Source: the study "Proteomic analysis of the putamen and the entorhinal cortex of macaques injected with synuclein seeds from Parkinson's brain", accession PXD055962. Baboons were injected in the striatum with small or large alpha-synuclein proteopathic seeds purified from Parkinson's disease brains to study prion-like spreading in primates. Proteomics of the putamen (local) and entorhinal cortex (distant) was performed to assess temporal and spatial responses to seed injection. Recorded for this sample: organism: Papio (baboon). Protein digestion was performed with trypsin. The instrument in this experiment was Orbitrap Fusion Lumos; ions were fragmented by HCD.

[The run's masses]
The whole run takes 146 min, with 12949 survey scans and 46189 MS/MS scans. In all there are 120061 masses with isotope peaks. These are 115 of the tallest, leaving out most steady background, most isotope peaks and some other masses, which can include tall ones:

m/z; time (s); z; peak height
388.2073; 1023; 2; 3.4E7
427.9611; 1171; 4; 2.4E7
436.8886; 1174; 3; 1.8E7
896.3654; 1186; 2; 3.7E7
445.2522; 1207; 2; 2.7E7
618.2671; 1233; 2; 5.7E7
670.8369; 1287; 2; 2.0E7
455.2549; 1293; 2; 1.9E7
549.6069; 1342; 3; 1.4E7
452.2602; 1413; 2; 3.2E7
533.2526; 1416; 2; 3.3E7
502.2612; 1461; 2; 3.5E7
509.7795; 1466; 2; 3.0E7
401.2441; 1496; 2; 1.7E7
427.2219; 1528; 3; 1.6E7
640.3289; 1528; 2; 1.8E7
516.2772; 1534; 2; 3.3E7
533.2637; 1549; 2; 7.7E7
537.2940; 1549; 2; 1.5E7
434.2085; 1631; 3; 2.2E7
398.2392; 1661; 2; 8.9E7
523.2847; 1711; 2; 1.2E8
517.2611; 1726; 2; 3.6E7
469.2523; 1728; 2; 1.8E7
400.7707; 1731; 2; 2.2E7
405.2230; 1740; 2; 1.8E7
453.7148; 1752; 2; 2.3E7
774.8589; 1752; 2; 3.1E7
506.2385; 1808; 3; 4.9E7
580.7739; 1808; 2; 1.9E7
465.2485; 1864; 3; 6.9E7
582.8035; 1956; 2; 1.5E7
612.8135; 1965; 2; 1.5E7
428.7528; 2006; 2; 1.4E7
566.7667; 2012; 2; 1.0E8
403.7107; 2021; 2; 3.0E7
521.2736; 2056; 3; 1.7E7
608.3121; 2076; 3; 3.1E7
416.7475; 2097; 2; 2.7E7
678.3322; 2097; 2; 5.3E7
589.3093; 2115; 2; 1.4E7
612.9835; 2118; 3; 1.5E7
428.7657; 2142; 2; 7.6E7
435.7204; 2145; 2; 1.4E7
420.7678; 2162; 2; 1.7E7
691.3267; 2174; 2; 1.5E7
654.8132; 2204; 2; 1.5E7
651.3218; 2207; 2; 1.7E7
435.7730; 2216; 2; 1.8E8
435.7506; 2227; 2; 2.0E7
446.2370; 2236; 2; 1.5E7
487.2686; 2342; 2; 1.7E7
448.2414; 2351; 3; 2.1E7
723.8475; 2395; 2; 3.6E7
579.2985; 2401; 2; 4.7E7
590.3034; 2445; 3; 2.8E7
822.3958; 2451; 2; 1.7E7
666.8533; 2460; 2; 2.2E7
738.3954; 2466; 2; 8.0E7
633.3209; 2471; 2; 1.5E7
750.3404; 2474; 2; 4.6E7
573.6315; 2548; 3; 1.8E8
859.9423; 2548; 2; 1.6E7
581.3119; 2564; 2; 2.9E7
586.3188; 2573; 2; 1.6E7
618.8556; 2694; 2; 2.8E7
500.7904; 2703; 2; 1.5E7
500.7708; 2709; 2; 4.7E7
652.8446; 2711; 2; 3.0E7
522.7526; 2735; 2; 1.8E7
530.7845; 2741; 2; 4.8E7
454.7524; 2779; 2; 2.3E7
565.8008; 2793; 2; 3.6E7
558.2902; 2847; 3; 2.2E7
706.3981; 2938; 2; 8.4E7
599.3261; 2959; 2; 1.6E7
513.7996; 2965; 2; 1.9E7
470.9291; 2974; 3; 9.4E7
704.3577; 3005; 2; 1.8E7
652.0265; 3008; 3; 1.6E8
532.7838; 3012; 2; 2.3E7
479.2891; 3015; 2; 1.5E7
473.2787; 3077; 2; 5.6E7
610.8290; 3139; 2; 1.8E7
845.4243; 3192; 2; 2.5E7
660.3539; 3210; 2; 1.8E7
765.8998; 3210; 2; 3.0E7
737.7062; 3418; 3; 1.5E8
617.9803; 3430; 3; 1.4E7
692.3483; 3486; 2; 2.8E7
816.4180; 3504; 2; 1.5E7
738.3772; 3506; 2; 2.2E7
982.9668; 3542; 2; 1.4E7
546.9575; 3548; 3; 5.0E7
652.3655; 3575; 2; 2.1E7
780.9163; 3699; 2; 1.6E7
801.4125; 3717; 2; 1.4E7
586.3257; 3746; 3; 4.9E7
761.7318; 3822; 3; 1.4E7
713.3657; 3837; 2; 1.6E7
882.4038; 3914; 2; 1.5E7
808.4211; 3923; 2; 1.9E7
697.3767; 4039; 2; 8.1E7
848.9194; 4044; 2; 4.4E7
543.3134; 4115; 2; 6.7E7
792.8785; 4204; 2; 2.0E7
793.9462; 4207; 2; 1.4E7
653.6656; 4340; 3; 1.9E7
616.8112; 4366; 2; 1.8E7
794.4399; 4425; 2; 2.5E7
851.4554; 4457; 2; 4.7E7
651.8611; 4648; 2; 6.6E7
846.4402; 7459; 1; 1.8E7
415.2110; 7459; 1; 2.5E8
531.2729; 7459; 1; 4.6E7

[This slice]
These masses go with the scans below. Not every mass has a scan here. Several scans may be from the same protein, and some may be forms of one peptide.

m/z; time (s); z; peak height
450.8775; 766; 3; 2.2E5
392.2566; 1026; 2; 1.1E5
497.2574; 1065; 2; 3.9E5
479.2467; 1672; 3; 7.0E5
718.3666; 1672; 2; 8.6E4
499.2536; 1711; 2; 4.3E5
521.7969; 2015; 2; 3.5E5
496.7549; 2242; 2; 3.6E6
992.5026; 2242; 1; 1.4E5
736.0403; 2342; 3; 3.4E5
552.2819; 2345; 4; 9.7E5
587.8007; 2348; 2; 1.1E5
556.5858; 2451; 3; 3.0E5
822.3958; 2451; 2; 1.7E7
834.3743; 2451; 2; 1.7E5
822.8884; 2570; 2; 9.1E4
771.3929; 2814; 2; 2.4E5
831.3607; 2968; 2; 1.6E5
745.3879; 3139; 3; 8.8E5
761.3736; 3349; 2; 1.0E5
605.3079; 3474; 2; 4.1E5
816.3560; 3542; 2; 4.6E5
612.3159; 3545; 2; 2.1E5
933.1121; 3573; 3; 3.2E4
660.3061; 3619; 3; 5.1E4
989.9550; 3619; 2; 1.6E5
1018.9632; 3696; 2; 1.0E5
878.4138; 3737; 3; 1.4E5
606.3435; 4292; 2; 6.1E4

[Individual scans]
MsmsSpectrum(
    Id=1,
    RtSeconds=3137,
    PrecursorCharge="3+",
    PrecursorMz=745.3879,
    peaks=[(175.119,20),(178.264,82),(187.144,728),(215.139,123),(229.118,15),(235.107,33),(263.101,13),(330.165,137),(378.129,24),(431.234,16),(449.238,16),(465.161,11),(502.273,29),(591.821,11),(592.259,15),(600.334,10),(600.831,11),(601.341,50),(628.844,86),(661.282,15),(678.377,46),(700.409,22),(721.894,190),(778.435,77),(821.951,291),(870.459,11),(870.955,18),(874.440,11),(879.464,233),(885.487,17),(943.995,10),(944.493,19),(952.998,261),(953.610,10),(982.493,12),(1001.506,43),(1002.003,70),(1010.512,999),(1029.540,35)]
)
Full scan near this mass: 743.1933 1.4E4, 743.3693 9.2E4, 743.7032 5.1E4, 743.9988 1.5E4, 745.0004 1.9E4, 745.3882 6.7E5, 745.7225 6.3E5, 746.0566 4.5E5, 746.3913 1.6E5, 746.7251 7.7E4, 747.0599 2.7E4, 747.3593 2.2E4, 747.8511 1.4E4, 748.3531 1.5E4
Plausible peptides:
1. TIDFDSLSVGR[+14.0157]GSGQVVAQQR | fairly high, 90%
Protein: Dihydropyrimidinase-related protein 2 (DPYSL2, A0A096NZ33, Papio anubis)
Fragment assignments: 175.119 -> y1 +R | 431.234 -> y3 +QQ | 502.273 -> y4 +A | 601.341 -> y5 +V | 700.409 -> y6 +V | 885.487 -> y8 +GQ | 1029.540 -> y10 +GS | 600.334 -> y11++ +R[+14.0157] | 628.844 -> y12++ +G | 678.377 -> y13++ +V | 721.894 -> y14++ +S | 778.435 -> y15++ +L | 821.951 -> y16++ +S | 879.464 -> y17++ +D | 952.998 -> y18++ +F | 1010.512 -> y19++ +D | 215.139 -> b2 +TI | 330.165 -> b3 +D | 592.259 -> b5 +FD | 591.821 -> y11-NH3++ | 870.459 -> y17-H2O++ | 870.955 -> y17-NH3++ | 943.995 -> y18-H2O++ | 944.493 -> y18-NH3++ | 1001.506 -> y19-H2O++ | 1002.003 -> y19-NH3++ | 661.282 -> b6-H2O | 187.144 -> a2 | 229.118 -> int(ID) | 235.107 -> int(DF-CO) | 263.101 -> int(DF) | 378.129 -> int(DFD) | 465.161 -> int(DFDS) | 600.831 -> y11++ iso1

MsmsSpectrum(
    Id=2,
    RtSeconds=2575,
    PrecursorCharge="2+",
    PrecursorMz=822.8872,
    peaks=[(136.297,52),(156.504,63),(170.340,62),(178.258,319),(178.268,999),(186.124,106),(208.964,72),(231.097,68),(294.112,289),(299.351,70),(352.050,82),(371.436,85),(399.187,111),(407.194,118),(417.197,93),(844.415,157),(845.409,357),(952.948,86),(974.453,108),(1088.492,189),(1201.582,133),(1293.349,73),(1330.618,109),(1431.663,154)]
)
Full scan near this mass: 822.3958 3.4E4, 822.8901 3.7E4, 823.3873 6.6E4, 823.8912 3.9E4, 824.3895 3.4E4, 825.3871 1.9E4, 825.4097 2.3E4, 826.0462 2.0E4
Plausible peptides:
1. NVTELNEPLSN[+0.9840]EER | medium, 80%
2. something unlisted | very low, 20%
Protein: Tyrosine 3-monooxygenase/tryptophan 5-monooxygenase activation protein gamma (YWHAG, A0A096NJN7, Papio anubis), if the peptide is right
Fragment assignments: 845.409 -> y7 | 974.453 -> y8 +E | 1088.492 -> y9 +N | 1201.582 -> y10 +L | 1330.618 -> y11 +E | 1431.663 -> y12 +T | 186.124 -> a2

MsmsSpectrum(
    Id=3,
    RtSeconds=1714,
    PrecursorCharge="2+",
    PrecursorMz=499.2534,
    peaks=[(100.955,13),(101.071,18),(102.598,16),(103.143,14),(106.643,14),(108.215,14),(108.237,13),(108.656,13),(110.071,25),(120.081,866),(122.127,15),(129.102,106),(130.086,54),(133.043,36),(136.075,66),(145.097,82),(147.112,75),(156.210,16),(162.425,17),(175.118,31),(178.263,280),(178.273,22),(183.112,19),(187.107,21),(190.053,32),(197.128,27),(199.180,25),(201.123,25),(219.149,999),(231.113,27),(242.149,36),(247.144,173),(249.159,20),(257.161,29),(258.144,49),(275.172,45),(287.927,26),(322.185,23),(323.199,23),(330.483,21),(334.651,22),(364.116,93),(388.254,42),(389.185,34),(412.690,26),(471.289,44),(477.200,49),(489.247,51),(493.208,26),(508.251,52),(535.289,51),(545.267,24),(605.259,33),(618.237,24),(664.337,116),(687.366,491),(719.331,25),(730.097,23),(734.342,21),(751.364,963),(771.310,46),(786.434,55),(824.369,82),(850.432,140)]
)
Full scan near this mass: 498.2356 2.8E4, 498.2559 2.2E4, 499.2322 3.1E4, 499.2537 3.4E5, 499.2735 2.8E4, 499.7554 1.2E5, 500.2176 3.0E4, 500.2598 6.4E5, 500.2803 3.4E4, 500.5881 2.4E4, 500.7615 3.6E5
Plausible peptides:
1. FVSEM[+15.9949]LQK | high, 99%
Protein: Guanine deaminase (GDA, A0A096P1R9, Papio anubis)
Fragment assignments: 147.112 -> y1 +K | 275.172 -> y2 +Q | 388.254 -> y3 +L | 535.289 -> y4 +M[+15.9949] | 664.337 -> y5 +E | 751.364 -> y6 +S | 850.432 -> y7 +V | 247.144 -> b2 +FV | 129.102 -> y1-H2O | 130.086 -> y1-NH3 | 257.161 -> y2-H2O | 258.144 -> y2-NH3 | 471.289 -> y4-CH4SO | 687.366 -> y6-CH4SO | 734.342 -> y6-NH3 | 786.434 -> y7-CH4SO | 219.149 -> a2 | 187.107 -> int(VS) | 242.149 -> int(LQ) | 364.116 -> int(SEM[+15.9949]) | 389.185 -> int(M[+15.9949]LQ) | 477.200 -> int(SEM[+15.9949]L) | 101.071 -> immonium Q | 120.081 -> immonium F

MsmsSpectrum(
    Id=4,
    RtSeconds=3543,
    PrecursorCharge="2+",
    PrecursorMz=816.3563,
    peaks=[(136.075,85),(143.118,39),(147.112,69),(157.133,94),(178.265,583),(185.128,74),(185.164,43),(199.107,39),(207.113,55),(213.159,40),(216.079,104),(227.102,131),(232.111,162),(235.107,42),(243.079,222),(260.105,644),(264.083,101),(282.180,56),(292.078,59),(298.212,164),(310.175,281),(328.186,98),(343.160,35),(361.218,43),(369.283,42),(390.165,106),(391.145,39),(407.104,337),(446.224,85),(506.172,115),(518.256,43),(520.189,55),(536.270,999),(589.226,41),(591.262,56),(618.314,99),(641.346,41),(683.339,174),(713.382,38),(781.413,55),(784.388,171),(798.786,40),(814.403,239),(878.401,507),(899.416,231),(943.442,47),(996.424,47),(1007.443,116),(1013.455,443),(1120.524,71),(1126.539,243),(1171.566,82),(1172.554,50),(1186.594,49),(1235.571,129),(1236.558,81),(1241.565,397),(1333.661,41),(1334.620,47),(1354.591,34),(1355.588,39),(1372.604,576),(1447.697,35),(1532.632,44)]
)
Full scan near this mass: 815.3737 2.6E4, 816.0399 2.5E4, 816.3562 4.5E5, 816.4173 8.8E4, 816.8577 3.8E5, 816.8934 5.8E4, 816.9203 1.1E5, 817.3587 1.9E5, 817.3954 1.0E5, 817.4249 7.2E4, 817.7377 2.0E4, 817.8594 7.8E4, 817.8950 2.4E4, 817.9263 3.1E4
Plausible peptides:
1. VC[+57.0215]MDLNDTFPEYK | high, 99%
Protein: Guanine deaminase (GDA, A0A096P1R9, Papio anubis)
Fragment assignments: 147.112 -> y1 +K | 310.175 -> y2 +Y | 536.270 -> y4 +PE | 683.339 -> y5 +F | 784.388 -> y6 +T | 899.416 -> y7 +D | 1013.455 -> y8 +N | 1126.539 -> y9 +L | 1241.565 -> y10 +D | 1372.604 -> y11 +M | 1532.632 -> y12 +C[+57.0215] | 260.105 -> b2 +VC[+57.0215] | 391.145 -> b3 +M | 506.172 -> b4 +D | 518.256 -> y4-H2O | 996.424 -> y8-NH3 | 1354.591 -> y11-H2O | 1355.588 -> y11-NH3 | 232.111 -> a2 | 199.107 -> int(PE-CO) | 227.102 -> int(PE) | 264.083 -> int(C[+57.0215]M-CO) | 292.078 -> int(C[+57.0215]M) | 343.160 -> int(DLN) | 390.165 -> int(PEY) | 407.104 -> int(C[+57.0215]MD) | 520.189 -> int(C[+57.0215]MDL) | 136.075 -> immonium Y
Likely also present: AILVDLEPGTM[+15.9949]DSVR (2+), giving 185.128 -> b2 | 298.212 -> b3 | 361.218 -> y3 | 878.401 -> y8 | 1007.443 -> y9 | 1120.524 -> y10 | 1334.620 -> y12 | 1447.697 -> y13

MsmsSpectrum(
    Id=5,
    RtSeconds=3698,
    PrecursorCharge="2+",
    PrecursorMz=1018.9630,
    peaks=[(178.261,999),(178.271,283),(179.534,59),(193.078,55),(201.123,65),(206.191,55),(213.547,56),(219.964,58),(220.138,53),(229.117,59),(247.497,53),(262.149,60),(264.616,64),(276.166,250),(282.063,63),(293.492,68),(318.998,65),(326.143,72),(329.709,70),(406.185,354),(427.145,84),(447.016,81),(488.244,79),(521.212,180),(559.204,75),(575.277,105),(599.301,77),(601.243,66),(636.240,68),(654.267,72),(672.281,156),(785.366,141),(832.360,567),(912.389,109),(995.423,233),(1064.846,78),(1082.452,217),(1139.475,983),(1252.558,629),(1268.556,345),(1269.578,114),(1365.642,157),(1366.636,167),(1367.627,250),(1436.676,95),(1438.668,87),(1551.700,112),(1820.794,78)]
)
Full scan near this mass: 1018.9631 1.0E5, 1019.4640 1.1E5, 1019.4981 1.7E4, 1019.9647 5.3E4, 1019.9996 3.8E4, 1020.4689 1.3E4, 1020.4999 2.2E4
Plausible peptides:
1. LDQEDALLGSYPVDDGC[+57.0215]R[+14.0157] | medium, 75%
2. LDQEDALLGSYPVDD[+14.0157]GC[+57.0215]R | very low, 15%
The doubt is over which residue is modified.
Protein: Tubulin-folding cofactor B (TBCB, A0A8I5N8I9, Papio anubis)
Fragment assignments (top candidate): 406.185 -> y3 +GC[+57.0215]R[+14.0157] | 521.212 -> y4 +D | 636.240 -> y5 +D | 832.360 -> y7 +PV | 995.423 -> y8 +Y | 1082.452 -> y9 +S | 1139.475 -> y10 +G | 1252.558 -> y11 +L | 1365.642 -> y12 +L | 1436.676 -> y13 +A | 1551.700 -> y14 +D | 229.117 -> b2 +LD | 601.243 -> b5 +QED | 672.281 -> b6 +A | 785.366 -> b7 +L | 654.267 -> b6-H2O | 201.123 -> a2 | 1366.636 -> y12 iso1

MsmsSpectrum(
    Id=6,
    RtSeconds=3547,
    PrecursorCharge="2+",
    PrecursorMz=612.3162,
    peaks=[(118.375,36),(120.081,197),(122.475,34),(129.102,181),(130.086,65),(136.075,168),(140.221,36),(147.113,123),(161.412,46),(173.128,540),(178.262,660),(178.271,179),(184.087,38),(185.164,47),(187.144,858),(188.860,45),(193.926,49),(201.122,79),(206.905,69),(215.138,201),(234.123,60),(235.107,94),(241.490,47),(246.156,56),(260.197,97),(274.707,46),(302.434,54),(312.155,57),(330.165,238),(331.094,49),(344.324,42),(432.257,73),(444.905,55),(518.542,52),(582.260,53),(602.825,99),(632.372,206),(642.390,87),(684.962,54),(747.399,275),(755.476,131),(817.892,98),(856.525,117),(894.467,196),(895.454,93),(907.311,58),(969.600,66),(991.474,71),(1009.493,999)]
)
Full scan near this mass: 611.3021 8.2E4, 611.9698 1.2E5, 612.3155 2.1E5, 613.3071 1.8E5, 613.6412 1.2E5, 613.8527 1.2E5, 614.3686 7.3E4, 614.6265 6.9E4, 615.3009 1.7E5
Plausible peptides:
1. TIDFDSLSVGR[+14.0157] | fairly high, 85%
2. something unlisted | very low, 15%
Protein: Dihydropyrimidinase-related protein 2 (DPYSL2, A0A096NZ33, Papio anubis)
Fragment assignments: 246.156 -> y2 +GR[+14.0157] | 432.257 -> y4 +SV | 632.372 -> y6 +SL | 747.399 -> y7 +D | 894.467 -> y8 +F | 1009.493 -> y9 +D | 215.138 -> b2 +TI | 330.165 -> b3 +D | 991.474 -> y9-H2O | 312.155 -> b3-H2O | 187.144 -> a2 | 173.128 -> int(SL-CO) | 201.122 -> int(SL) | 120.081 -> immonium F

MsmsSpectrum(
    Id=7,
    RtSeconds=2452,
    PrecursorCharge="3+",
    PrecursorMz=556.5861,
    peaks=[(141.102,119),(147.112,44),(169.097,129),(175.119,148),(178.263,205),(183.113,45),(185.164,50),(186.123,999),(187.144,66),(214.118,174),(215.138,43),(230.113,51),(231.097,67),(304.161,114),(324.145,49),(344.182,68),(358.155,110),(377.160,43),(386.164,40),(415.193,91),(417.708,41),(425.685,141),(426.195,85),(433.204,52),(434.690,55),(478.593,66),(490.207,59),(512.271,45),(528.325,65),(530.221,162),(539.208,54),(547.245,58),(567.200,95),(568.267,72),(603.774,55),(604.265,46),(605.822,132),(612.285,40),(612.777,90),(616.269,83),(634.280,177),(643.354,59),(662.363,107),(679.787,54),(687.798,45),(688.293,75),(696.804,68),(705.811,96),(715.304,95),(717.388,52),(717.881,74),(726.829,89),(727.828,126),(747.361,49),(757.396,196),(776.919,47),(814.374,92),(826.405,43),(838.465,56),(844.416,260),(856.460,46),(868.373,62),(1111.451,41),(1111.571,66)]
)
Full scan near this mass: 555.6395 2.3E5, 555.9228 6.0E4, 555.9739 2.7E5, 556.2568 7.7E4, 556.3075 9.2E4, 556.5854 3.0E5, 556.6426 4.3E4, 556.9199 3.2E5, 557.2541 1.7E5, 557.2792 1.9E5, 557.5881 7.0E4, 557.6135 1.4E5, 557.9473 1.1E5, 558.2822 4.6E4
Plausible peptides:
1. NVTELNEPLSNEER with an aluminium ion in place of three protons (+23.958 Da) (unlocalised) | fairly high, 90%
Protein: Tyrosine 3-monooxygenase/tryptophan 5-monooxygenase activation protein gamma (YWHAG, A0A096NJN7, Papio anubis)
Fragment assignments: 175.119 -> y1 +R | 304.161 -> y2 +E | 433.204 -> y3 +E | 547.245 -> y4 +N | 634.280 -> y5 +S | 747.361 -> y6 +L | 844.416 -> y7 +P | 1111.451 -> y9 +NE[+23.9581] | 612.777 -> y10++ +L | 727.828 -> y12++ +TE | 214.118 -> b2 +NV | 415.193 -> y3-H2O | 530.221 -> y4-NH3 | 616.269 -> y5-H2O | 826.405 -> y7-H2O | 490.207 -> y8-H2O++ | 603.774 -> y10-H2O++ | 604.265 -> y10-NH3++ | 426.195 -> b4-H2O | 186.123 -> a2 | 231.097 -> int(TE) | 344.182 -> int(TEL)

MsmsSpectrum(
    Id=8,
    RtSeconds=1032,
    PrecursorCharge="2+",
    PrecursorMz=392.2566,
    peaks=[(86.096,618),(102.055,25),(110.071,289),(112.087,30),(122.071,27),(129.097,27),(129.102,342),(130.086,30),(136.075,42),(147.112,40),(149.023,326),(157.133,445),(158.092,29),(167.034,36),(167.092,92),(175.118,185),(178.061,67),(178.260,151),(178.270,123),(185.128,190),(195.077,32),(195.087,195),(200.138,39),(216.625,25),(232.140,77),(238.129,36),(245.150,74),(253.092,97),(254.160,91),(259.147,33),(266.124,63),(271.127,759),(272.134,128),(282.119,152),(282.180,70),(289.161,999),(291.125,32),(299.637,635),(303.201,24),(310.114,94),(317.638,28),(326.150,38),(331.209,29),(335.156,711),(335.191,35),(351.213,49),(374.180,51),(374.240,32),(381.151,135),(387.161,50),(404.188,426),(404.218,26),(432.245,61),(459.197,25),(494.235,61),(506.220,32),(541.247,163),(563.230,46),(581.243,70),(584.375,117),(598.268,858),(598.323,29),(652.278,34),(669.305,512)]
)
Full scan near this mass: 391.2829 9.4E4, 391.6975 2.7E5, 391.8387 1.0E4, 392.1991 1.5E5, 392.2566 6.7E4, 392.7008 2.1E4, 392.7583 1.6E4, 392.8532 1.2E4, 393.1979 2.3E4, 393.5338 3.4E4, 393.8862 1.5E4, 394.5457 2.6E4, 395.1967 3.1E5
Plausible peptides:
1. AKPLAVGK | fairly high, 90%
Protein: G protein regulated inducer of neurite outgrowth 1 (GPRIN1, A0A096NAL5, Papio anubis)
Fragment assignments: 147.112 -> y1 +K | 303.201 -> y3 +VG | 374.240 -> y4 +A | 584.375 -> y6 +PL | 200.138 -> b2 +AK | 129.102 -> y1-H2O | 130.086 -> y1-NH3 | 282.180 -> b6-NH3++ | 86.096 -> immonium L/I

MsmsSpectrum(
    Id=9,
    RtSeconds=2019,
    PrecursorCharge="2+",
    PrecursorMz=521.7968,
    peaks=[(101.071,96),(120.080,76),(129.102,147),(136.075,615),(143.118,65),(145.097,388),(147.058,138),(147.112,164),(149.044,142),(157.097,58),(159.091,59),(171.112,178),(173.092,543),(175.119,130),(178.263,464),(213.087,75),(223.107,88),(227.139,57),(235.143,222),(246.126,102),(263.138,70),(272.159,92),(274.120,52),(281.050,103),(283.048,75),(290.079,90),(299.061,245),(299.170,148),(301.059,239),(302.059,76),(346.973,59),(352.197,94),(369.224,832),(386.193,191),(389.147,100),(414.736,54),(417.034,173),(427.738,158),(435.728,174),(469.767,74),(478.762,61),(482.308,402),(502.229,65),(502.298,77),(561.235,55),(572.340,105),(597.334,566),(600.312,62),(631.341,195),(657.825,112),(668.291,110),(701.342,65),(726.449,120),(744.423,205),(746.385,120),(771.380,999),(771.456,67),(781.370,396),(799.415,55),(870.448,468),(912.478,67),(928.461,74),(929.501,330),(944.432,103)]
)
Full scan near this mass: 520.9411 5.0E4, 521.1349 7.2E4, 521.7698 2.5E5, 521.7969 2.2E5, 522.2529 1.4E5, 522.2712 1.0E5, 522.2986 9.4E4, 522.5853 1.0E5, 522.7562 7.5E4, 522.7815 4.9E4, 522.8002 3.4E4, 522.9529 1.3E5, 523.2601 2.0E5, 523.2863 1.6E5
Plausible peptides:
1. LGQLENLQK | fairly high, 90%
Protein: ATP synthase subunit s, mitochondrial (DMAC2L, A0A096NUW3, Papio anubis)
Fragment assignments: 147.112 -> y1 +K | 502.298 -> y4 +NLQ | 631.341 -> y5 +E | 744.423 -> y6 +L | 929.501 -> y8 +GQ | 171.112 -> b2 +LG | 299.170 -> b3 +Q | 129.102 -> y1-H2O | 427.738 -> y7-H2O++ | 912.478 -> y8-NH3 | 143.118 -> a2 | 101.071 -> immonium Q

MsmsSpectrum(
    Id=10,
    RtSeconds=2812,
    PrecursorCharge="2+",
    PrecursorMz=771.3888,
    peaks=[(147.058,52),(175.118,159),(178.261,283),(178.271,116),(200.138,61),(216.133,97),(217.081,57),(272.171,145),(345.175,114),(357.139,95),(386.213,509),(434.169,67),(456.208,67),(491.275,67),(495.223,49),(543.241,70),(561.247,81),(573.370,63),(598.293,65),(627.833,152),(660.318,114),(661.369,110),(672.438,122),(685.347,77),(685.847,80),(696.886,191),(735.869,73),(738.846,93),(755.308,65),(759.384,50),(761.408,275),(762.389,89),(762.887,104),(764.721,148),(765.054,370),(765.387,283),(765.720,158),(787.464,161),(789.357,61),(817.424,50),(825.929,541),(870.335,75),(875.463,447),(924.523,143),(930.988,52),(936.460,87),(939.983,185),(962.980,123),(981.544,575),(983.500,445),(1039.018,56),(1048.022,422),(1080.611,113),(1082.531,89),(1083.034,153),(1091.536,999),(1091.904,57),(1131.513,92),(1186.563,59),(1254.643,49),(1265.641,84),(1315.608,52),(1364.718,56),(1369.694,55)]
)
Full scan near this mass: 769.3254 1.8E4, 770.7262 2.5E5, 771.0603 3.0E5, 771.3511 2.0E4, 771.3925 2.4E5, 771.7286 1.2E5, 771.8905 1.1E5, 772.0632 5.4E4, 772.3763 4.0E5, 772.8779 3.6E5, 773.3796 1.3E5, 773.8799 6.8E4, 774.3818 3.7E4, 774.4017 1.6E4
Plausible peptides:
1. ATDC[+71.0371]VGHDVATLLR | fairly high, 90%
Protein: hexokinase (HK1, A0A096P4Z4, Papio anubis)
Fragment assignments: 175.118 -> y1 +R | 573.370 -> y5 | 672.438 -> y6 +V | 787.464 -> y7 +D | 924.523 -> y8 +H | 981.544 -> y9 +G | 491.275 -> y9++ | 1080.611 -> y10 +V | 627.833 -> y11++ +C[+71.0371] | 1369.694 -> y12 +D | 685.347 -> y12++ | 735.869 -> y13++ +T | 755.308 -> b7 | 870.335 -> b8 +D | 762.389 -> p-H2O++ | 685.847 -> y12++ iso1 | 762.887 -> p-H2O++ iso1

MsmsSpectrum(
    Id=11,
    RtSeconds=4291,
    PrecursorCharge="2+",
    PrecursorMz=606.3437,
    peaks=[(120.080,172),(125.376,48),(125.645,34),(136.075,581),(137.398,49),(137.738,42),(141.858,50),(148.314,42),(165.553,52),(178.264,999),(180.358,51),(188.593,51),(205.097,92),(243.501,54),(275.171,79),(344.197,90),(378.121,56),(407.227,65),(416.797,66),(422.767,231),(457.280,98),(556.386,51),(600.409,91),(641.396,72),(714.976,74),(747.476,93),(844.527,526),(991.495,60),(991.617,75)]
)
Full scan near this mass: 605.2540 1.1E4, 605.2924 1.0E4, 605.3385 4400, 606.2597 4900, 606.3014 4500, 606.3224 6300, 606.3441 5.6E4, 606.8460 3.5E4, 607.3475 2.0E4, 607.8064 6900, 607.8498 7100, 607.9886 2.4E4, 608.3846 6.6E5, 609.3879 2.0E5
Plausible peptides:
1. FGYPFVIIAGK | high, 99%
Protein: Probable proline--tRNA ligase, mitochondrial (PARS2, A0A8I5NAP1, Papio anubis)
Fragment assignments: 275.171 -> y3 +AGK | 600.409 -> y6 +VII | 747.476 -> y7 +F | 844.527 -> y8 +P | 422.767 -> y8++ | 205.097 -> b2 +FG | 344.197 -> int(PFV) | 457.280 -> int(PFVI) | 120.080 -> immonium F | 136.075 -> immonium Y

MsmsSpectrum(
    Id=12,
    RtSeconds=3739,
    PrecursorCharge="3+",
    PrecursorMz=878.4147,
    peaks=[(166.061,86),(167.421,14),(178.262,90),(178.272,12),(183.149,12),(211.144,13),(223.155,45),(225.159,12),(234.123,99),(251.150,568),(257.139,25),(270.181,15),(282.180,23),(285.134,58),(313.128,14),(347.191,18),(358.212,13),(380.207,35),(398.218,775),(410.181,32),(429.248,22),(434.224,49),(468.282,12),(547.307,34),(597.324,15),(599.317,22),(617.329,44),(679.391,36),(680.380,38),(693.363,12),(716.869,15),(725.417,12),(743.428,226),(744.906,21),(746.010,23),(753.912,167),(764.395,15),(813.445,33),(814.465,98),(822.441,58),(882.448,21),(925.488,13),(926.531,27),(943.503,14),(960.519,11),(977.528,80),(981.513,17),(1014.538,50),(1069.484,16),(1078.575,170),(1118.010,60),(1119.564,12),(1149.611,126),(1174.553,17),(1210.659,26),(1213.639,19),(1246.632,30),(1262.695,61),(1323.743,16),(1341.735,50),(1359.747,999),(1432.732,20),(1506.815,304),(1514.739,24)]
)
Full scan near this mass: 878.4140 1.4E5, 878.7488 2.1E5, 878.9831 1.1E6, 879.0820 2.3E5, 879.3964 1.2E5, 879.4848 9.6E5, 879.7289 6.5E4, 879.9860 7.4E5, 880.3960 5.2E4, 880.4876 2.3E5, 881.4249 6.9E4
Plausible peptides:
1. LGVEPSDDDC[+71.0371]VSVQHVC[+57.0215]TIVSFR | very low, 35%
2. something unlisted | medium, 65%
Protein: hexokinase (HK1, A0A096P4Z4, Papio anubis), if the peptide is right
Fragment assignments: 882.448 -> y7 | 981.513 -> y8 +V | 1246.632 -> y10 +QH | 1432.732 -> y12 +SV | 716.869 -> y12++ | 1069.484 -> y18++ | 1118.010 -> y19++ +P | 270.181 -> b3 +LGV

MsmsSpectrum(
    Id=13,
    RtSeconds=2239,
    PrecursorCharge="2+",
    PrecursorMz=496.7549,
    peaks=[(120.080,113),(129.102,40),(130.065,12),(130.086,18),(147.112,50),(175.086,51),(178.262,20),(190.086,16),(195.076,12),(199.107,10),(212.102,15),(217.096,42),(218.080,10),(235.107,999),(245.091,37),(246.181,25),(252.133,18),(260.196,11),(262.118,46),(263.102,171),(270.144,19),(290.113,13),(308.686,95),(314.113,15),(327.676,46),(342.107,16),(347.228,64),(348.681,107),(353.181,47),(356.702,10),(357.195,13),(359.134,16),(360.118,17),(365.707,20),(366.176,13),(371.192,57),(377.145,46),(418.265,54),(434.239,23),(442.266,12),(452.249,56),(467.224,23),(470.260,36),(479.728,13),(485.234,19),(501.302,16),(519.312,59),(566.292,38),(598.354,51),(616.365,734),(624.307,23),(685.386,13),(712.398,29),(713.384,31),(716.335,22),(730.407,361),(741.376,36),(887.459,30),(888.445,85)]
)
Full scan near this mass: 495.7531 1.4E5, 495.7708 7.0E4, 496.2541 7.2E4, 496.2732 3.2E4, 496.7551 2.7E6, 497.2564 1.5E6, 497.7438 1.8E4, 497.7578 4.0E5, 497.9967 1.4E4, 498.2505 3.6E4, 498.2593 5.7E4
Plausible peptides:
1. DFNPTATVK | high, 99%
Protein: hexokinase (HK1, A0A096P4Z4, Papio anubis)
Fragment assignments: 147.112 -> y1 +K | 246.181 -> y2 +V | 347.228 -> y3 +T | 418.265 -> y4 +A | 519.312 -> y5 +T | 616.365 -> y6 +P | 308.686 -> y6++ | 730.407 -> y7 +N | 365.707 -> y7++ | 263.102 -> b2 +DF | 377.145 -> b3 +N | 129.102 -> y1-H2O | 130.086 -> y1-NH3 | 501.302 -> y5-H2O | 598.354 -> y6-H2O | 712.398 -> y7-H2O | 713.384 -> y7-NH3 | 356.702 -> y7-H2O++ | 357.195 -> y7-NH3++ | 245.091 -> b2-H2O | 359.134 -> b3-H2O | 360.118 -> b3-NH3 | 235.107 -> a2 | 199.107 -> int(PT) | 212.102 -> int(NP) | 252.133 -> int(PTA-H2O) | 262.118 -> int(FN) | 270.144 -> int(PTA) | 371.192 -> int(PTAT) | 470.260 -> int(PTATV) | 120.080 -> immonium F

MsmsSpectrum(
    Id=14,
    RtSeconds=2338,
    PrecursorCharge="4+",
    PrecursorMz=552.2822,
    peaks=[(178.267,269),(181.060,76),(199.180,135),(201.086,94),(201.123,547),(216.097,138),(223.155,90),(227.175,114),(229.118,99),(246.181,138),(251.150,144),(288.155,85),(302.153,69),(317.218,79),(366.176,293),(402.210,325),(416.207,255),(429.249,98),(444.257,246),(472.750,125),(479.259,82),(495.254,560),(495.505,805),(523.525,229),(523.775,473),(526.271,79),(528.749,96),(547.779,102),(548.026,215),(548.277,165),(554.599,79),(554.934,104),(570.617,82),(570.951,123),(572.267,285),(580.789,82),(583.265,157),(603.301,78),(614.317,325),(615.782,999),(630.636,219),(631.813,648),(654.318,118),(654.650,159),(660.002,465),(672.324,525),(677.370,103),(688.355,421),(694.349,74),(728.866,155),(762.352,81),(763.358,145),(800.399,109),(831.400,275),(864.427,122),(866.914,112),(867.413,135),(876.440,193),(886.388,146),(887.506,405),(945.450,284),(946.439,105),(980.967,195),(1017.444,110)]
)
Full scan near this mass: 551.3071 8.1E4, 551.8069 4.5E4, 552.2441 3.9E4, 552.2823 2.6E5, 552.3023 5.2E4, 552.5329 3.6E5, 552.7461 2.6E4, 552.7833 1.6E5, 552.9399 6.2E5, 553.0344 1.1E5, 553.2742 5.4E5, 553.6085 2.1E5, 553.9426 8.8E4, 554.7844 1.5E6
Plausible peptides:
1. DLHIQSHISETRDEVEAVK | high, 99%
Protein: Guanine deaminase (GDA, A0A096P1R9, Papio anubis)
Fragment assignments: 246.181 -> y2 +VK | 317.218 -> y3 +A | 523.775 -> y9++ | 631.813 -> y11++ +SE | 688.355 -> y12++ +I | 800.399 -> y14++ +SH | 864.427 -> y15++ +Q | 614.317 -> y16+++ +I | 660.002 -> y17+++ +H | 495.254 -> y17++++ | 523.525 -> y18++++ +L | 229.118 -> b2 +DL | 366.176 -> b3 +H | 479.259 -> b4 +I | 694.349 -> b6 +QS | 831.400 -> b7 +H | 416.207 -> b7++ | 472.750 -> b8++ +I | 580.789 -> b10++ +SE | 554.599 -> b14+++ | 945.450 -> b16++ +VE | 630.636 -> b16+++ | 980.967 -> b17++ +A | 654.318 -> b17+++ | 201.123 -> a2 | 547.779 -> p-H2O++++ | 548.026 -> p-NH3++++ | 201.086 -> int(EA) | 216.097 -> int(QS) | 223.155 -> int(LH-CO) | 251.150 -> int(LH) | 495.505 -> y17++++ iso1 | 548.277 -> p-NH3++++ iso1 | 554.934 -> b14+++ iso1 | 654.650 -> b17+++ iso1

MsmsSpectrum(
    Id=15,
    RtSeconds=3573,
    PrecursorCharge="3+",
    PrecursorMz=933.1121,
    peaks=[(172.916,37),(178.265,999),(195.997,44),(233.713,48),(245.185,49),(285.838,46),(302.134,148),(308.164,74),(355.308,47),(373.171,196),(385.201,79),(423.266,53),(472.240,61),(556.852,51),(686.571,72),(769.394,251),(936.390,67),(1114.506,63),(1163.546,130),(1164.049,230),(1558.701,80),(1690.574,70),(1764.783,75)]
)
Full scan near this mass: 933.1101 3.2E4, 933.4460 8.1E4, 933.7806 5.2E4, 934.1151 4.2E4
Plausible peptides:
1. SDVAVPLTLHGYSDLDSEEPGPGGAASR | fairly high, 90%
Protein: MAP6 domain containing 1 (MAP6D1, A0A096NP99, Papio anubis)
Fragment assignments: 308.164 -> y7++ | 769.394 -> y9 +PG | 385.201 -> y9++ | 1114.506 -> y12 +SEE | 1163.546 -> y23++ | 302.134 -> b3 +SDV | 373.171 -> b4 +A | 472.240 -> b5 +V | 1164.049 -> y23++ iso1

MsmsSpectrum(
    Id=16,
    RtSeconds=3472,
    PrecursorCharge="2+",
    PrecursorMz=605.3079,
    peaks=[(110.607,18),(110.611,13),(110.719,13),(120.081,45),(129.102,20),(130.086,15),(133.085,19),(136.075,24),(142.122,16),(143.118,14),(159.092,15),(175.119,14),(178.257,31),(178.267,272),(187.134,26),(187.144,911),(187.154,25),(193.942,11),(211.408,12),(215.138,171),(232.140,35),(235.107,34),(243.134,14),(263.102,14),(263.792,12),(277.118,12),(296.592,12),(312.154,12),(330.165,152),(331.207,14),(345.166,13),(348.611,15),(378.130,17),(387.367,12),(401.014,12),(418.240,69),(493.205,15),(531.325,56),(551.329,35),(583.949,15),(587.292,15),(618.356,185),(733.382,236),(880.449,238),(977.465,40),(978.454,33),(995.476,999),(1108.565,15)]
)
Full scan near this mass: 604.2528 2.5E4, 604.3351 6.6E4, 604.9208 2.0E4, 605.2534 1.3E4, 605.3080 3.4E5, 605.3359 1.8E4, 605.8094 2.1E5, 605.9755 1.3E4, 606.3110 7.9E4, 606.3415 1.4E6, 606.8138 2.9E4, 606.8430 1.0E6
Relative to scan 6, this peptide measures about 14.02 Da lighter. Shared peaks include scan 6's b2 and b3. Shifted by that mass: that scan's y2 to 232.140, y4 to 418.240, y6 to 618.356, y7 to 733.382, y8 to 880.449.
Plausible peptides:
1. TIDFDSLSVGR | high, 99%
Protein: Dihydropyrimidinase-related protein 2 (DPYSL2, A0A096NZ33, Papio anubis)
Fragment assignments: 175.119 -> y1 +R | 232.140 -> y2 +G | 331.207 -> y3 +V | 418.240 -> y4 +S | 531.325 -> y5 +L | 618.356 -> y6 +S | 733.382 -> y7 +D | 880.449 -> y8 +F | 995.476 -> y9 +D | 1108.565 -> y10 +I | 215.138 -> b2 +TI | 330.165 -> b3 +D | 977.465 -> y9-H2O | 978.454 -> y9-NH3 | 312.154 -> b3-H2O | 187.144 -> a2 | 235.107 -> int(DF-CO) | 263.102 -> int(DF) | 378.130 -> int(DFD) | 120.081 -> immonium F

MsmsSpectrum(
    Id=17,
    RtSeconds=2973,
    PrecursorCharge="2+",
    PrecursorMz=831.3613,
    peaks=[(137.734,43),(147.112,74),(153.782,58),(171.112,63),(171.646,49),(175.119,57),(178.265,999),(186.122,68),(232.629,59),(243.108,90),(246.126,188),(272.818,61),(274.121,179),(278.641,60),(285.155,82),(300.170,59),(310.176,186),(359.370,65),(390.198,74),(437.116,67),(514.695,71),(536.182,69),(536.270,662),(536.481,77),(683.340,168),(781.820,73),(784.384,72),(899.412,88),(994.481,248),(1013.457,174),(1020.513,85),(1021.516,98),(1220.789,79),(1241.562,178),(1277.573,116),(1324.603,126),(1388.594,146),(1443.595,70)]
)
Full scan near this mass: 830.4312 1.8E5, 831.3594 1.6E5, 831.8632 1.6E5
Relative to scan 4, the neutral mass is about 30.01 Da heavier. Recurring here: scan 4's y1, y2, y4, y5, y6, y7, y8 and y10. Shifted by that mass: that scan's b4 to 536.182.
Plausible peptides:
1. VC[+71.0371]M[+15.9949]DLNDTFPEYK | fairly high, 90%
Protein: Guanine deaminase (GDA, A0A096P1R9, Papio anubis)
Fragment assignments: 147.112 -> y1 +K | 310.176 -> y2 +Y | 536.270 -> y4 +PE | 683.340 -> y5 +F | 784.384 -> y6 +T | 899.412 -> y7 +D | 1013.457 -> y8 +N | 1241.562 -> y10 +DL | 1388.594 -> y11 +M[+15.9949] | 781.820 -> y12++ +C[+71.0371] | 274.121 -> b2 +VC[+71.0371] | 536.182 -> b4 +M[+15.9949]D | 1324.603 -> y11-CH4SO | 246.126 -> a2 | 437.116 -> int(C[+71.0371]M[+15.9949]D)

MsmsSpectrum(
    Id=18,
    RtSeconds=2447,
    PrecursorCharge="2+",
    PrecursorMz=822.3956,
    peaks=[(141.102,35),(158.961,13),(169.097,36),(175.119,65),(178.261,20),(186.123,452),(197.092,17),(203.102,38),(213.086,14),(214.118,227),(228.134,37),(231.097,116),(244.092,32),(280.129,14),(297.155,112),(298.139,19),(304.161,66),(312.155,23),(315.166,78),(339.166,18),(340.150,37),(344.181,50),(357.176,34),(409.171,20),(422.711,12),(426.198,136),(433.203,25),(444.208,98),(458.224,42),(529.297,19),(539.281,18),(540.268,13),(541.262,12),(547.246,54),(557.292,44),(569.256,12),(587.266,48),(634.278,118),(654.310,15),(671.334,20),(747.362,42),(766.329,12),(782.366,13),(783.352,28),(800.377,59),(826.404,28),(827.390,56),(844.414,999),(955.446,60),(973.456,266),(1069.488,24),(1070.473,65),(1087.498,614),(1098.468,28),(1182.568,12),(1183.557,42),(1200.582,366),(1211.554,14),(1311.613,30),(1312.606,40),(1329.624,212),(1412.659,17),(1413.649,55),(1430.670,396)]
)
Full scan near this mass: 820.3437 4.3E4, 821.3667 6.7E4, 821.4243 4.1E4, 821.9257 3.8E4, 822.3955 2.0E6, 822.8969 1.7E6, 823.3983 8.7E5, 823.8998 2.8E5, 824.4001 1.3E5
Against scan 7, the neutral mass is about 23.96 Da lighter. Shared peaks include that scan's b2, y1, y2, y3, y4, y5, y6 and y7. Moved by the same mass: that scan's y9 to 1087.498.
Plausible peptides:
1. NVTELNEPLSNEER | high, 99%
Protein: Tyrosine 3-monooxygenase/tryptophan 5-monooxygenase activation protein gamma (YWHAG, A0A096NJN7, Papio anubis)
Fragment assignments: 175.119 -> y1 +R | 304.161 -> y2 +E | 433.203 -> y3 +E | 547.246 -> y4 +N | 634.278 -> y5 +S | 747.362 -> y6 +L | 844.414 -> y7 +P | 422.711 -> y7++ | 973.456 -> y8 +E | 1087.498 -> y9 +N | 1200.582 -> y10 +L | 1329.624 -> y11 +E | 1430.670 -> y12 +T | 214.118 -> b2 +NV | 315.166 -> b3 +T | 444.208 -> b4 +E | 557.292 -> b5 +L | 671.334 -> b6 +N | 800.377 -> b7 +E | 826.404 -> y7-H2O | 827.390 -> y7-NH3 | 955.446 -> y8-H2O | 1069.488 -> y9-H2O | 1070.473 -> y9-NH3 | 1182.568 -> y10-H2O | 1183.557 -> y10-NH3 | 1311.613 -> y11-H2O | 1312.606 -> y11-NH3 | 1412.659 -> y12-H2O | 1413.649 -> y12-NH3 | 197.092 -> b2-NH3 | 297.155 -> b3-H2O | 298.139 -> b3-NH3 | 426.198 -> b4-H2O | 539.281 -> b5-H2O | 540.268 -> b5-NH3 | 654.310 -> b6-NH3 | 782.366 -> b7-H2O | 783.352 -> b7-NH3 | 186.123 -> a2 | 529.297 -> a5 | 203.102 -> int(TE-CO) | 213.086 -> int(TE-H2O) | 228.134 -> int(LN) | 231.097 -> int(TE) | 244.092 -> int(NE) | 339.166 -> int(ELN-H2O) | 344.181 -> int(TEL) | 357.176 -> int(ELN) | 458.224 -> int(TELN) | 541.262 -> int(PLSNE)

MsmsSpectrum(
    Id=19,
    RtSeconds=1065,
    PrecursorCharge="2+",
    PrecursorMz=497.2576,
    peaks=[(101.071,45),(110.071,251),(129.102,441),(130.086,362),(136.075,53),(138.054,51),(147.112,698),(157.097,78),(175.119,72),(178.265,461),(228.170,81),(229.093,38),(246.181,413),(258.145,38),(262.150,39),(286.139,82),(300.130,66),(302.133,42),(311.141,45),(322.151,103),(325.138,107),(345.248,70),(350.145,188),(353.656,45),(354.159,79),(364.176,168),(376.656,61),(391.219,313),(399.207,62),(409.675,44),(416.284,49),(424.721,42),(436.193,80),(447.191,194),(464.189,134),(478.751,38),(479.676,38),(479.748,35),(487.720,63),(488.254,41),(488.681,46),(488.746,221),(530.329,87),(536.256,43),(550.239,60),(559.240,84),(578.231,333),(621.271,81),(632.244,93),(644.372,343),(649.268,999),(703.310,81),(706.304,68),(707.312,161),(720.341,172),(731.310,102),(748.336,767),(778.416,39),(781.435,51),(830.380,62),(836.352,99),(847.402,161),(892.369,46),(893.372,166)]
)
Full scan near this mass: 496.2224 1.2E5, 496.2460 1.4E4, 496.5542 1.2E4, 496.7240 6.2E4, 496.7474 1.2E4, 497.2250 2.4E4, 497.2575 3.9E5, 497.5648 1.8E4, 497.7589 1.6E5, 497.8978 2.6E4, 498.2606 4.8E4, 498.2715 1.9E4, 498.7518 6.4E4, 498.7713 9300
Plausible peptides:
1. [-17.0265]-QTHNNAVVK | high, 99%
Protein: hexokinase (HK1, A0A096P4Z4, Papio anubis)
Fragment assignments: 147.112 -> y1 +K | 246.181 -> y2 +V | 345.248 -> y3 +V | 416.284 -> y4 +A | 530.329 -> y5 +N | 644.372 -> y6 +N | 781.435 -> y7 +H | 391.219 -> y7++ | 350.145 -> b3 +[-17.0265]-QTH | 464.189 -> b4 +N | 578.231 -> b5 +N | 649.268 -> b6 +A | 325.138 -> b6++ | 748.336 -> b7 +V | 847.402 -> b8 +V | 129.102 -> y1-H2O | 130.086 -> y1-NH3 | 228.170 -> y2-H2O | 632.244 -> b6-NH3 | 731.310 -> b7-NH3 | 830.380 -> b8-NH3 | 322.151 -> a3 | 436.193 -> a4 | 550.239 -> a5 | 621.271 -> a6 | 720.341 -> a7 | 488.254 -> p-H2O++ | 488.746 -> p-NH3++ | 229.093 -> int(NN) | 300.130 -> int(NNA) | 101.071 -> immonium Q | 110.071 -> immonium H
Likely also present: VGEFC[+57.0215]HSR (2+), giving 157.097 -> b2 | 175.119 -> y1 | 262.150 -> y2 | 286.139 -> b3 | 399.207 -> y3 | 559.240 -> y4 | 706.304 -> y5 | 892.369 -> y7

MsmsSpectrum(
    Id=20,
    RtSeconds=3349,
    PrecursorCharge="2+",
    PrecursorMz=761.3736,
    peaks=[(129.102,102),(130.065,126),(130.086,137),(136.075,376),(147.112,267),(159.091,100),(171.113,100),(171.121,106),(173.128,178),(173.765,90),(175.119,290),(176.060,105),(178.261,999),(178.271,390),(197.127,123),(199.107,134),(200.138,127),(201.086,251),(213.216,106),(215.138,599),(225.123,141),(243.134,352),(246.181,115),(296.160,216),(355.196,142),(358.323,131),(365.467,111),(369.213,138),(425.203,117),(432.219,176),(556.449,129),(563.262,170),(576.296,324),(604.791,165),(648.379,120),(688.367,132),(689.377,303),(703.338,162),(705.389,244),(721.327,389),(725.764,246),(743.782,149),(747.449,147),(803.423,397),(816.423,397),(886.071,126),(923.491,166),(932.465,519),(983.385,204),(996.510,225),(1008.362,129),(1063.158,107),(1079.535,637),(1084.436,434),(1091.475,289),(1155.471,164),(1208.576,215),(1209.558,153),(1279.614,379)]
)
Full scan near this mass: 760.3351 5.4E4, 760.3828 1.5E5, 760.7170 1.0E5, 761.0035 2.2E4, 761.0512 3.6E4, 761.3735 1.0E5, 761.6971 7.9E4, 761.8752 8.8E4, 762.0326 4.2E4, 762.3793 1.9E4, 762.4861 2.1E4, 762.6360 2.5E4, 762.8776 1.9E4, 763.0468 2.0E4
Plausible peptides:
1. ELAEFENLSDQVK | high, 99%
Protein: Spermidine/spermine N1-acetyltransferase family member 2 (SAT2, A0A2I3LGW1, Papio anubis)
Fragment assignments: 147.112 -> y1 +K | 246.181 -> y2 +V | 576.296 -> y5 +SDQ | 689.377 -> y6 +L | 803.423 -> y7 +N | 932.465 -> y8 +E | 1079.535 -> y9 +F | 1208.576 -> y10 +E | 604.791 -> y10++ | 1279.614 -> y11 +A | 243.134 -> b2 +EL | 129.102 -> y1-H2O | 130.086 -> y1-NH3 | 225.123 -> b2-H2O | 296.160 -> b3-H2O | 425.203 -> b4-H2O | 215.138 -> a2
Likely also present: IPSAVGYQPTLATDM[+15.9949]GTMQER (3+), giving 175.119 -> y1 | 369.213 -> b4 | 432.219 -> y3 | 563.262 -> y4 | 688.367 -> b7 | 721.327 -> y6 | 816.423 -> b8 | 983.385 -> y8 | 1084.436 -> y9 | 1155.471 -> y10

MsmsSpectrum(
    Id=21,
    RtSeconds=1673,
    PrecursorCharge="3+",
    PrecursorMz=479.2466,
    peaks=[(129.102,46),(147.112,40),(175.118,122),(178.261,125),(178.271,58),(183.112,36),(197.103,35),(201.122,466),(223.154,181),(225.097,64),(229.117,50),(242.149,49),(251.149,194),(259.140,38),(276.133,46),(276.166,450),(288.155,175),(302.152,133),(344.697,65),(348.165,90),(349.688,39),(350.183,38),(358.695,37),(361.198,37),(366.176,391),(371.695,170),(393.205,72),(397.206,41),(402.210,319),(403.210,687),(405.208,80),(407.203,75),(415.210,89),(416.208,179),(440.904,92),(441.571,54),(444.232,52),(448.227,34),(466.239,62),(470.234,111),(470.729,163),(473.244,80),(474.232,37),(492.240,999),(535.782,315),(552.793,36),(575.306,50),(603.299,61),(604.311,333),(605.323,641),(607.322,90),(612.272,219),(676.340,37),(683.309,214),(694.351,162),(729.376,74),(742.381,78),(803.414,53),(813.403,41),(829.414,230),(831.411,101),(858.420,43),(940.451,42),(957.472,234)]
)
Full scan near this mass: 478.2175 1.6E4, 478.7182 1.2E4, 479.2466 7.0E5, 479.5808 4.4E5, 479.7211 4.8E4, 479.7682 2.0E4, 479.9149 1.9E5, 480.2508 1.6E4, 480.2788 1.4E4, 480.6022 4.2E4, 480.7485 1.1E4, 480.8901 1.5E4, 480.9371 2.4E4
Relative to scan 14, this peptide measures about 770.38 Da lighter. The peaks in common include scan 14's b2, b3, b6, b7 and b7++. Shifted by that mass, divided by the ion's charge: that scan's y14++ to 415.210 (y7++ here), y17+++ to 403.210 (y10+++ here).
Plausible peptides:
1. DLHIQSHISETR | high, 99%
Protein: Guanine deaminase (GDA, A0A096P1R9, Papio anubis)
Fragment assignments: 175.118 -> y1 +R | 276.166 -> y2 +T | 405.208 -> y3 +E | 492.240 -> y4 +S | 605.323 -> y5 +I | 742.381 -> y6 +H | 371.695 -> y6++ | 829.414 -> y7 +S | 415.210 -> y7++ | 957.472 -> y8 +Q | 535.782 -> y9++ +I | 604.311 -> y10++ +H | 403.210 -> y10+++ | 440.904 -> y11+++ +L | 229.117 -> b2 +DL | 366.176 -> b3 +H | 607.322 -> b5 +IQ | 694.351 -> b6 +S | 831.411 -> b7 +H | 416.208 -> b7++ | 259.140 -> y2-NH3 | 474.232 -> y4-H2O | 940.451 -> y8-NH3 | 470.234 -> y8-H2O++ | 470.729 -> y8-NH3++ | 348.165 -> b3-H2O | 676.340 -> b6-H2O | 813.403 -> b7-H2O | 407.203 -> b7-H2O++ | 201.122 -> a2 | 803.414 -> a7 | 473.244 -> p-H2O+++ | 197.103 -> int(SH-CO) | 223.154 -> int(LH-CO) | 225.097 -> int(SH) | 242.149 -> int(IQ) | 251.149 -> int(LH) | 466.239 -> int(HIQS)

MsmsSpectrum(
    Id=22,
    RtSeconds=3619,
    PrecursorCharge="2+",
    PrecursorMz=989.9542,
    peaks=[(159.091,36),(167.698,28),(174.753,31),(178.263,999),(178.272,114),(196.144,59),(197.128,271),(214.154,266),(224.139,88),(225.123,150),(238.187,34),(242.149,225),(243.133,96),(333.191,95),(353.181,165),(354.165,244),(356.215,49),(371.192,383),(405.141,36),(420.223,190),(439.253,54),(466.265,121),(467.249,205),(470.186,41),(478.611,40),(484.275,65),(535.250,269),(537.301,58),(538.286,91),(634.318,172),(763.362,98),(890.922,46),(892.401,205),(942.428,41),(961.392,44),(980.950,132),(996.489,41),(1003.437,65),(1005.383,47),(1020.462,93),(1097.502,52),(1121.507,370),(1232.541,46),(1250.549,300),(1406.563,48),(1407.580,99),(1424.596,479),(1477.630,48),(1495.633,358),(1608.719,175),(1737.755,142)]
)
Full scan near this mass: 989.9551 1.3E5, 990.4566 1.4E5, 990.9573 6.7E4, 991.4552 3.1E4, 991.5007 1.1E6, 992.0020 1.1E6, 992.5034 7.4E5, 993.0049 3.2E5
Plausible peptides:
1. QLELAC[+71.0371]ETQEEVDSWK | fairly high, 90%
Protein: Dynamin-1 (DNM1, A0A096P0L7, Papio anubis)
Fragment assignments: 333.191 -> y2 +WK | 420.223 -> y3 +S | 535.250 -> y4 +D | 634.318 -> y5 +V | 763.362 -> y6 +E | 892.401 -> y7 +E | 1020.462 -> y8 +Q | 1121.507 -> y9 +T | 1250.549 -> y10 +E | 1424.596 -> y11 +C[+71.0371] | 1495.633 -> y12 +A | 1608.719 -> y13 +L | 1737.755 -> y14 +E | 242.149 -> b2 +QL | 371.192 -> b3 +E | 484.275 -> b4 +L | 1003.437 -> y8-NH3 | 1232.541 -> y10-H2O | 1407.580 -> y11-NH3 | 1477.630 -> y12-H2O | 224.139 -> b2-H2O | 225.123 -> b2-NH3 | 353.181 -> b3-H2O | 354.165 -> b3-NH3 | 466.265 -> b4-H2O | 467.249 -> b4-NH3 | 537.301 -> b5-H2O | 538.286 -> b5-NH3 | 942.428 -> b8-NH3 | 214.154 -> a2 | 980.950 -> p-H2O++ | 243.133 -> int(LE) | 356.215 -> int(LEL) | 405.141 -> int(C[+71.0371]ET) | 159.091 -> immonium W

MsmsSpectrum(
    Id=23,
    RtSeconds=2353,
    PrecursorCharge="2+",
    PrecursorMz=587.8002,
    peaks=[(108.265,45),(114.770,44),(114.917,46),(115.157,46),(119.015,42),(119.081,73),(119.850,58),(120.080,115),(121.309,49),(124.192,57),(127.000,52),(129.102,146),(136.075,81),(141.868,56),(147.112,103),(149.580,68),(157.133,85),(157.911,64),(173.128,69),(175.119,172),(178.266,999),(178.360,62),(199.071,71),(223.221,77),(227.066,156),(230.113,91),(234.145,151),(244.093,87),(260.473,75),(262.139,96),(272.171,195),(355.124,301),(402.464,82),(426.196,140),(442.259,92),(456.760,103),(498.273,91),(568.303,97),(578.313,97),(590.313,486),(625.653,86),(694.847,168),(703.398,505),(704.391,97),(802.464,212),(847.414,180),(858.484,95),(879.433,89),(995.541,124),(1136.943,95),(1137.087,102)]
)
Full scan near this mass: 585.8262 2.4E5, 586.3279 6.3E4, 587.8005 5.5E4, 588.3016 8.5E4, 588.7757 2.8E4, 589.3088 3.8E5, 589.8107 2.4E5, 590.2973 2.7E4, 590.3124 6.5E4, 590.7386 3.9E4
Plausible peptides:
1. EDQVLSLQDK | high, 99%
Protein: Probable proline--tRNA ligase, mitochondrial (PARS2, A0A8I5NAP1, Papio anubis)
Fragment assignments: 147.112 -> y1 +K | 262.139 -> y2 +D | 590.313 -> y5 +SLQ | 703.398 -> y6 +L | 802.464 -> y7 +V | 129.102 -> y1-H2O | 456.760 -> y8-H2O++ | 227.066 -> b2-H2O | 355.124 -> b3-H2O

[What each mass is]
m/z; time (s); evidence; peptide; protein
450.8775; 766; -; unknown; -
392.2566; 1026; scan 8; AKPLAVGK; GPRIN1
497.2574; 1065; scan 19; [-17.0265]-QTHNNAVVK; HK1
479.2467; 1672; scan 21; DLHIQSHISETR; GDA
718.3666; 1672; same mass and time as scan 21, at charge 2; DLHIQSHISETR; GDA
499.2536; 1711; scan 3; FVSEM[+15.9949]LQK; GDA
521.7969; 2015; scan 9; LGQLENLQK; DMAC2L
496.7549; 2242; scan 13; DFNPTATVK; HK1
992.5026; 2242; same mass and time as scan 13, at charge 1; DFNPTATVK; HK1
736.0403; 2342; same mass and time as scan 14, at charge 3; DLHIQSHISETRDEVEAVK; GDA
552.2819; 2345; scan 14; DLHIQSHISETRDEVEAVK; GDA
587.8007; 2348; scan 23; EDQVLSLQDK; PARS2
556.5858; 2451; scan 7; NVTELNEPLSNEER with an aluminium ion in place of three protons (+23.958 Da) (unlocalised); YWHAG
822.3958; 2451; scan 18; NVTELNEPLSNEER; YWHAG
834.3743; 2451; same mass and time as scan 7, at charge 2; NVTELNEPLSNEER + an aluminium ion in place of three protons (+23.958 Da) (site open); YWHAG
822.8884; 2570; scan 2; NVTELNEPLSN[+0.9840]EER (uncertain); YWHAG, if the peptide is right
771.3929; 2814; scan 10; ATDC[+71.0371]VGHDVATLLR; HK1
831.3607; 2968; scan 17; VC[+71.0371]M[+15.9949]DLNDTFPEYK; GDA
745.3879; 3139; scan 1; TIDFDSLSVGR[+14.0157]GSGQVVAQQR; DPYSL2
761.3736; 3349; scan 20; ELAEFENLSDQVK; SAT2
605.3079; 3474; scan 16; TIDFDSLSVGR; DPYSL2
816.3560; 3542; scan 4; VC[+57.0215]MDLNDTFPEYK; GDA
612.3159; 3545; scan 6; TIDFDSLSVGR[+14.0157]; DPYSL2
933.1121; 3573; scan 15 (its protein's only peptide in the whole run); SDVAVPLTLHGYSDLDSEEPGPGGAASR; MAP6D1 (rests on one peptide)
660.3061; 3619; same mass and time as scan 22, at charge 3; QLELAC[+71.0371]ETQEEVDSWK; DNM1
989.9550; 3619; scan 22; QLELAC[+71.0371]ETQEEVDSWK; DNM1
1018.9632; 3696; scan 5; LDQEDALLGSYPVDDGC[+57.0215]R[+14.0157] (site uncertain); TBCB
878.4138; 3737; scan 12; LGVEPSDDDC[+71.0371]VSVQHVC[+57.0215]TIVSFR (only a guess); HK1, if the peptide is right
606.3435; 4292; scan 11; FGYPFVIIAGK; PARS2

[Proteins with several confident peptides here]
- Scans 1, 6 and 16: 2 peptides of Dihydropyrimidinase-related protein 2 (DPYSL2, A0A096NZ33, Papio anubis). These scans cover residues 49-69 of its 677 residues.
- Scans 3, 4, 14, 17 and 21: 4 peptides of Guanine deaminase (GDA, A0A096P1R9, Papio anubis). These scans cover residues 169-181, 194-201 and 234-252 of its 472 residues.
- Scans 10, 13 and 19: 3 peptides of hexokinase (HK1, A0A096P4Z4, Papio anubis). These scans cover residues 54-62, 502-510 and 625-638 of its 917 residues. Scan 12 may belong here too.
- Scans 11 and 23: 2 peptides of Probable proline--tRNA ligase, mitochondrial (PARS2, A0A8I5NAP1, Papio anubis). These scans cover residues 76-85 and 451-461 of its 498 residues.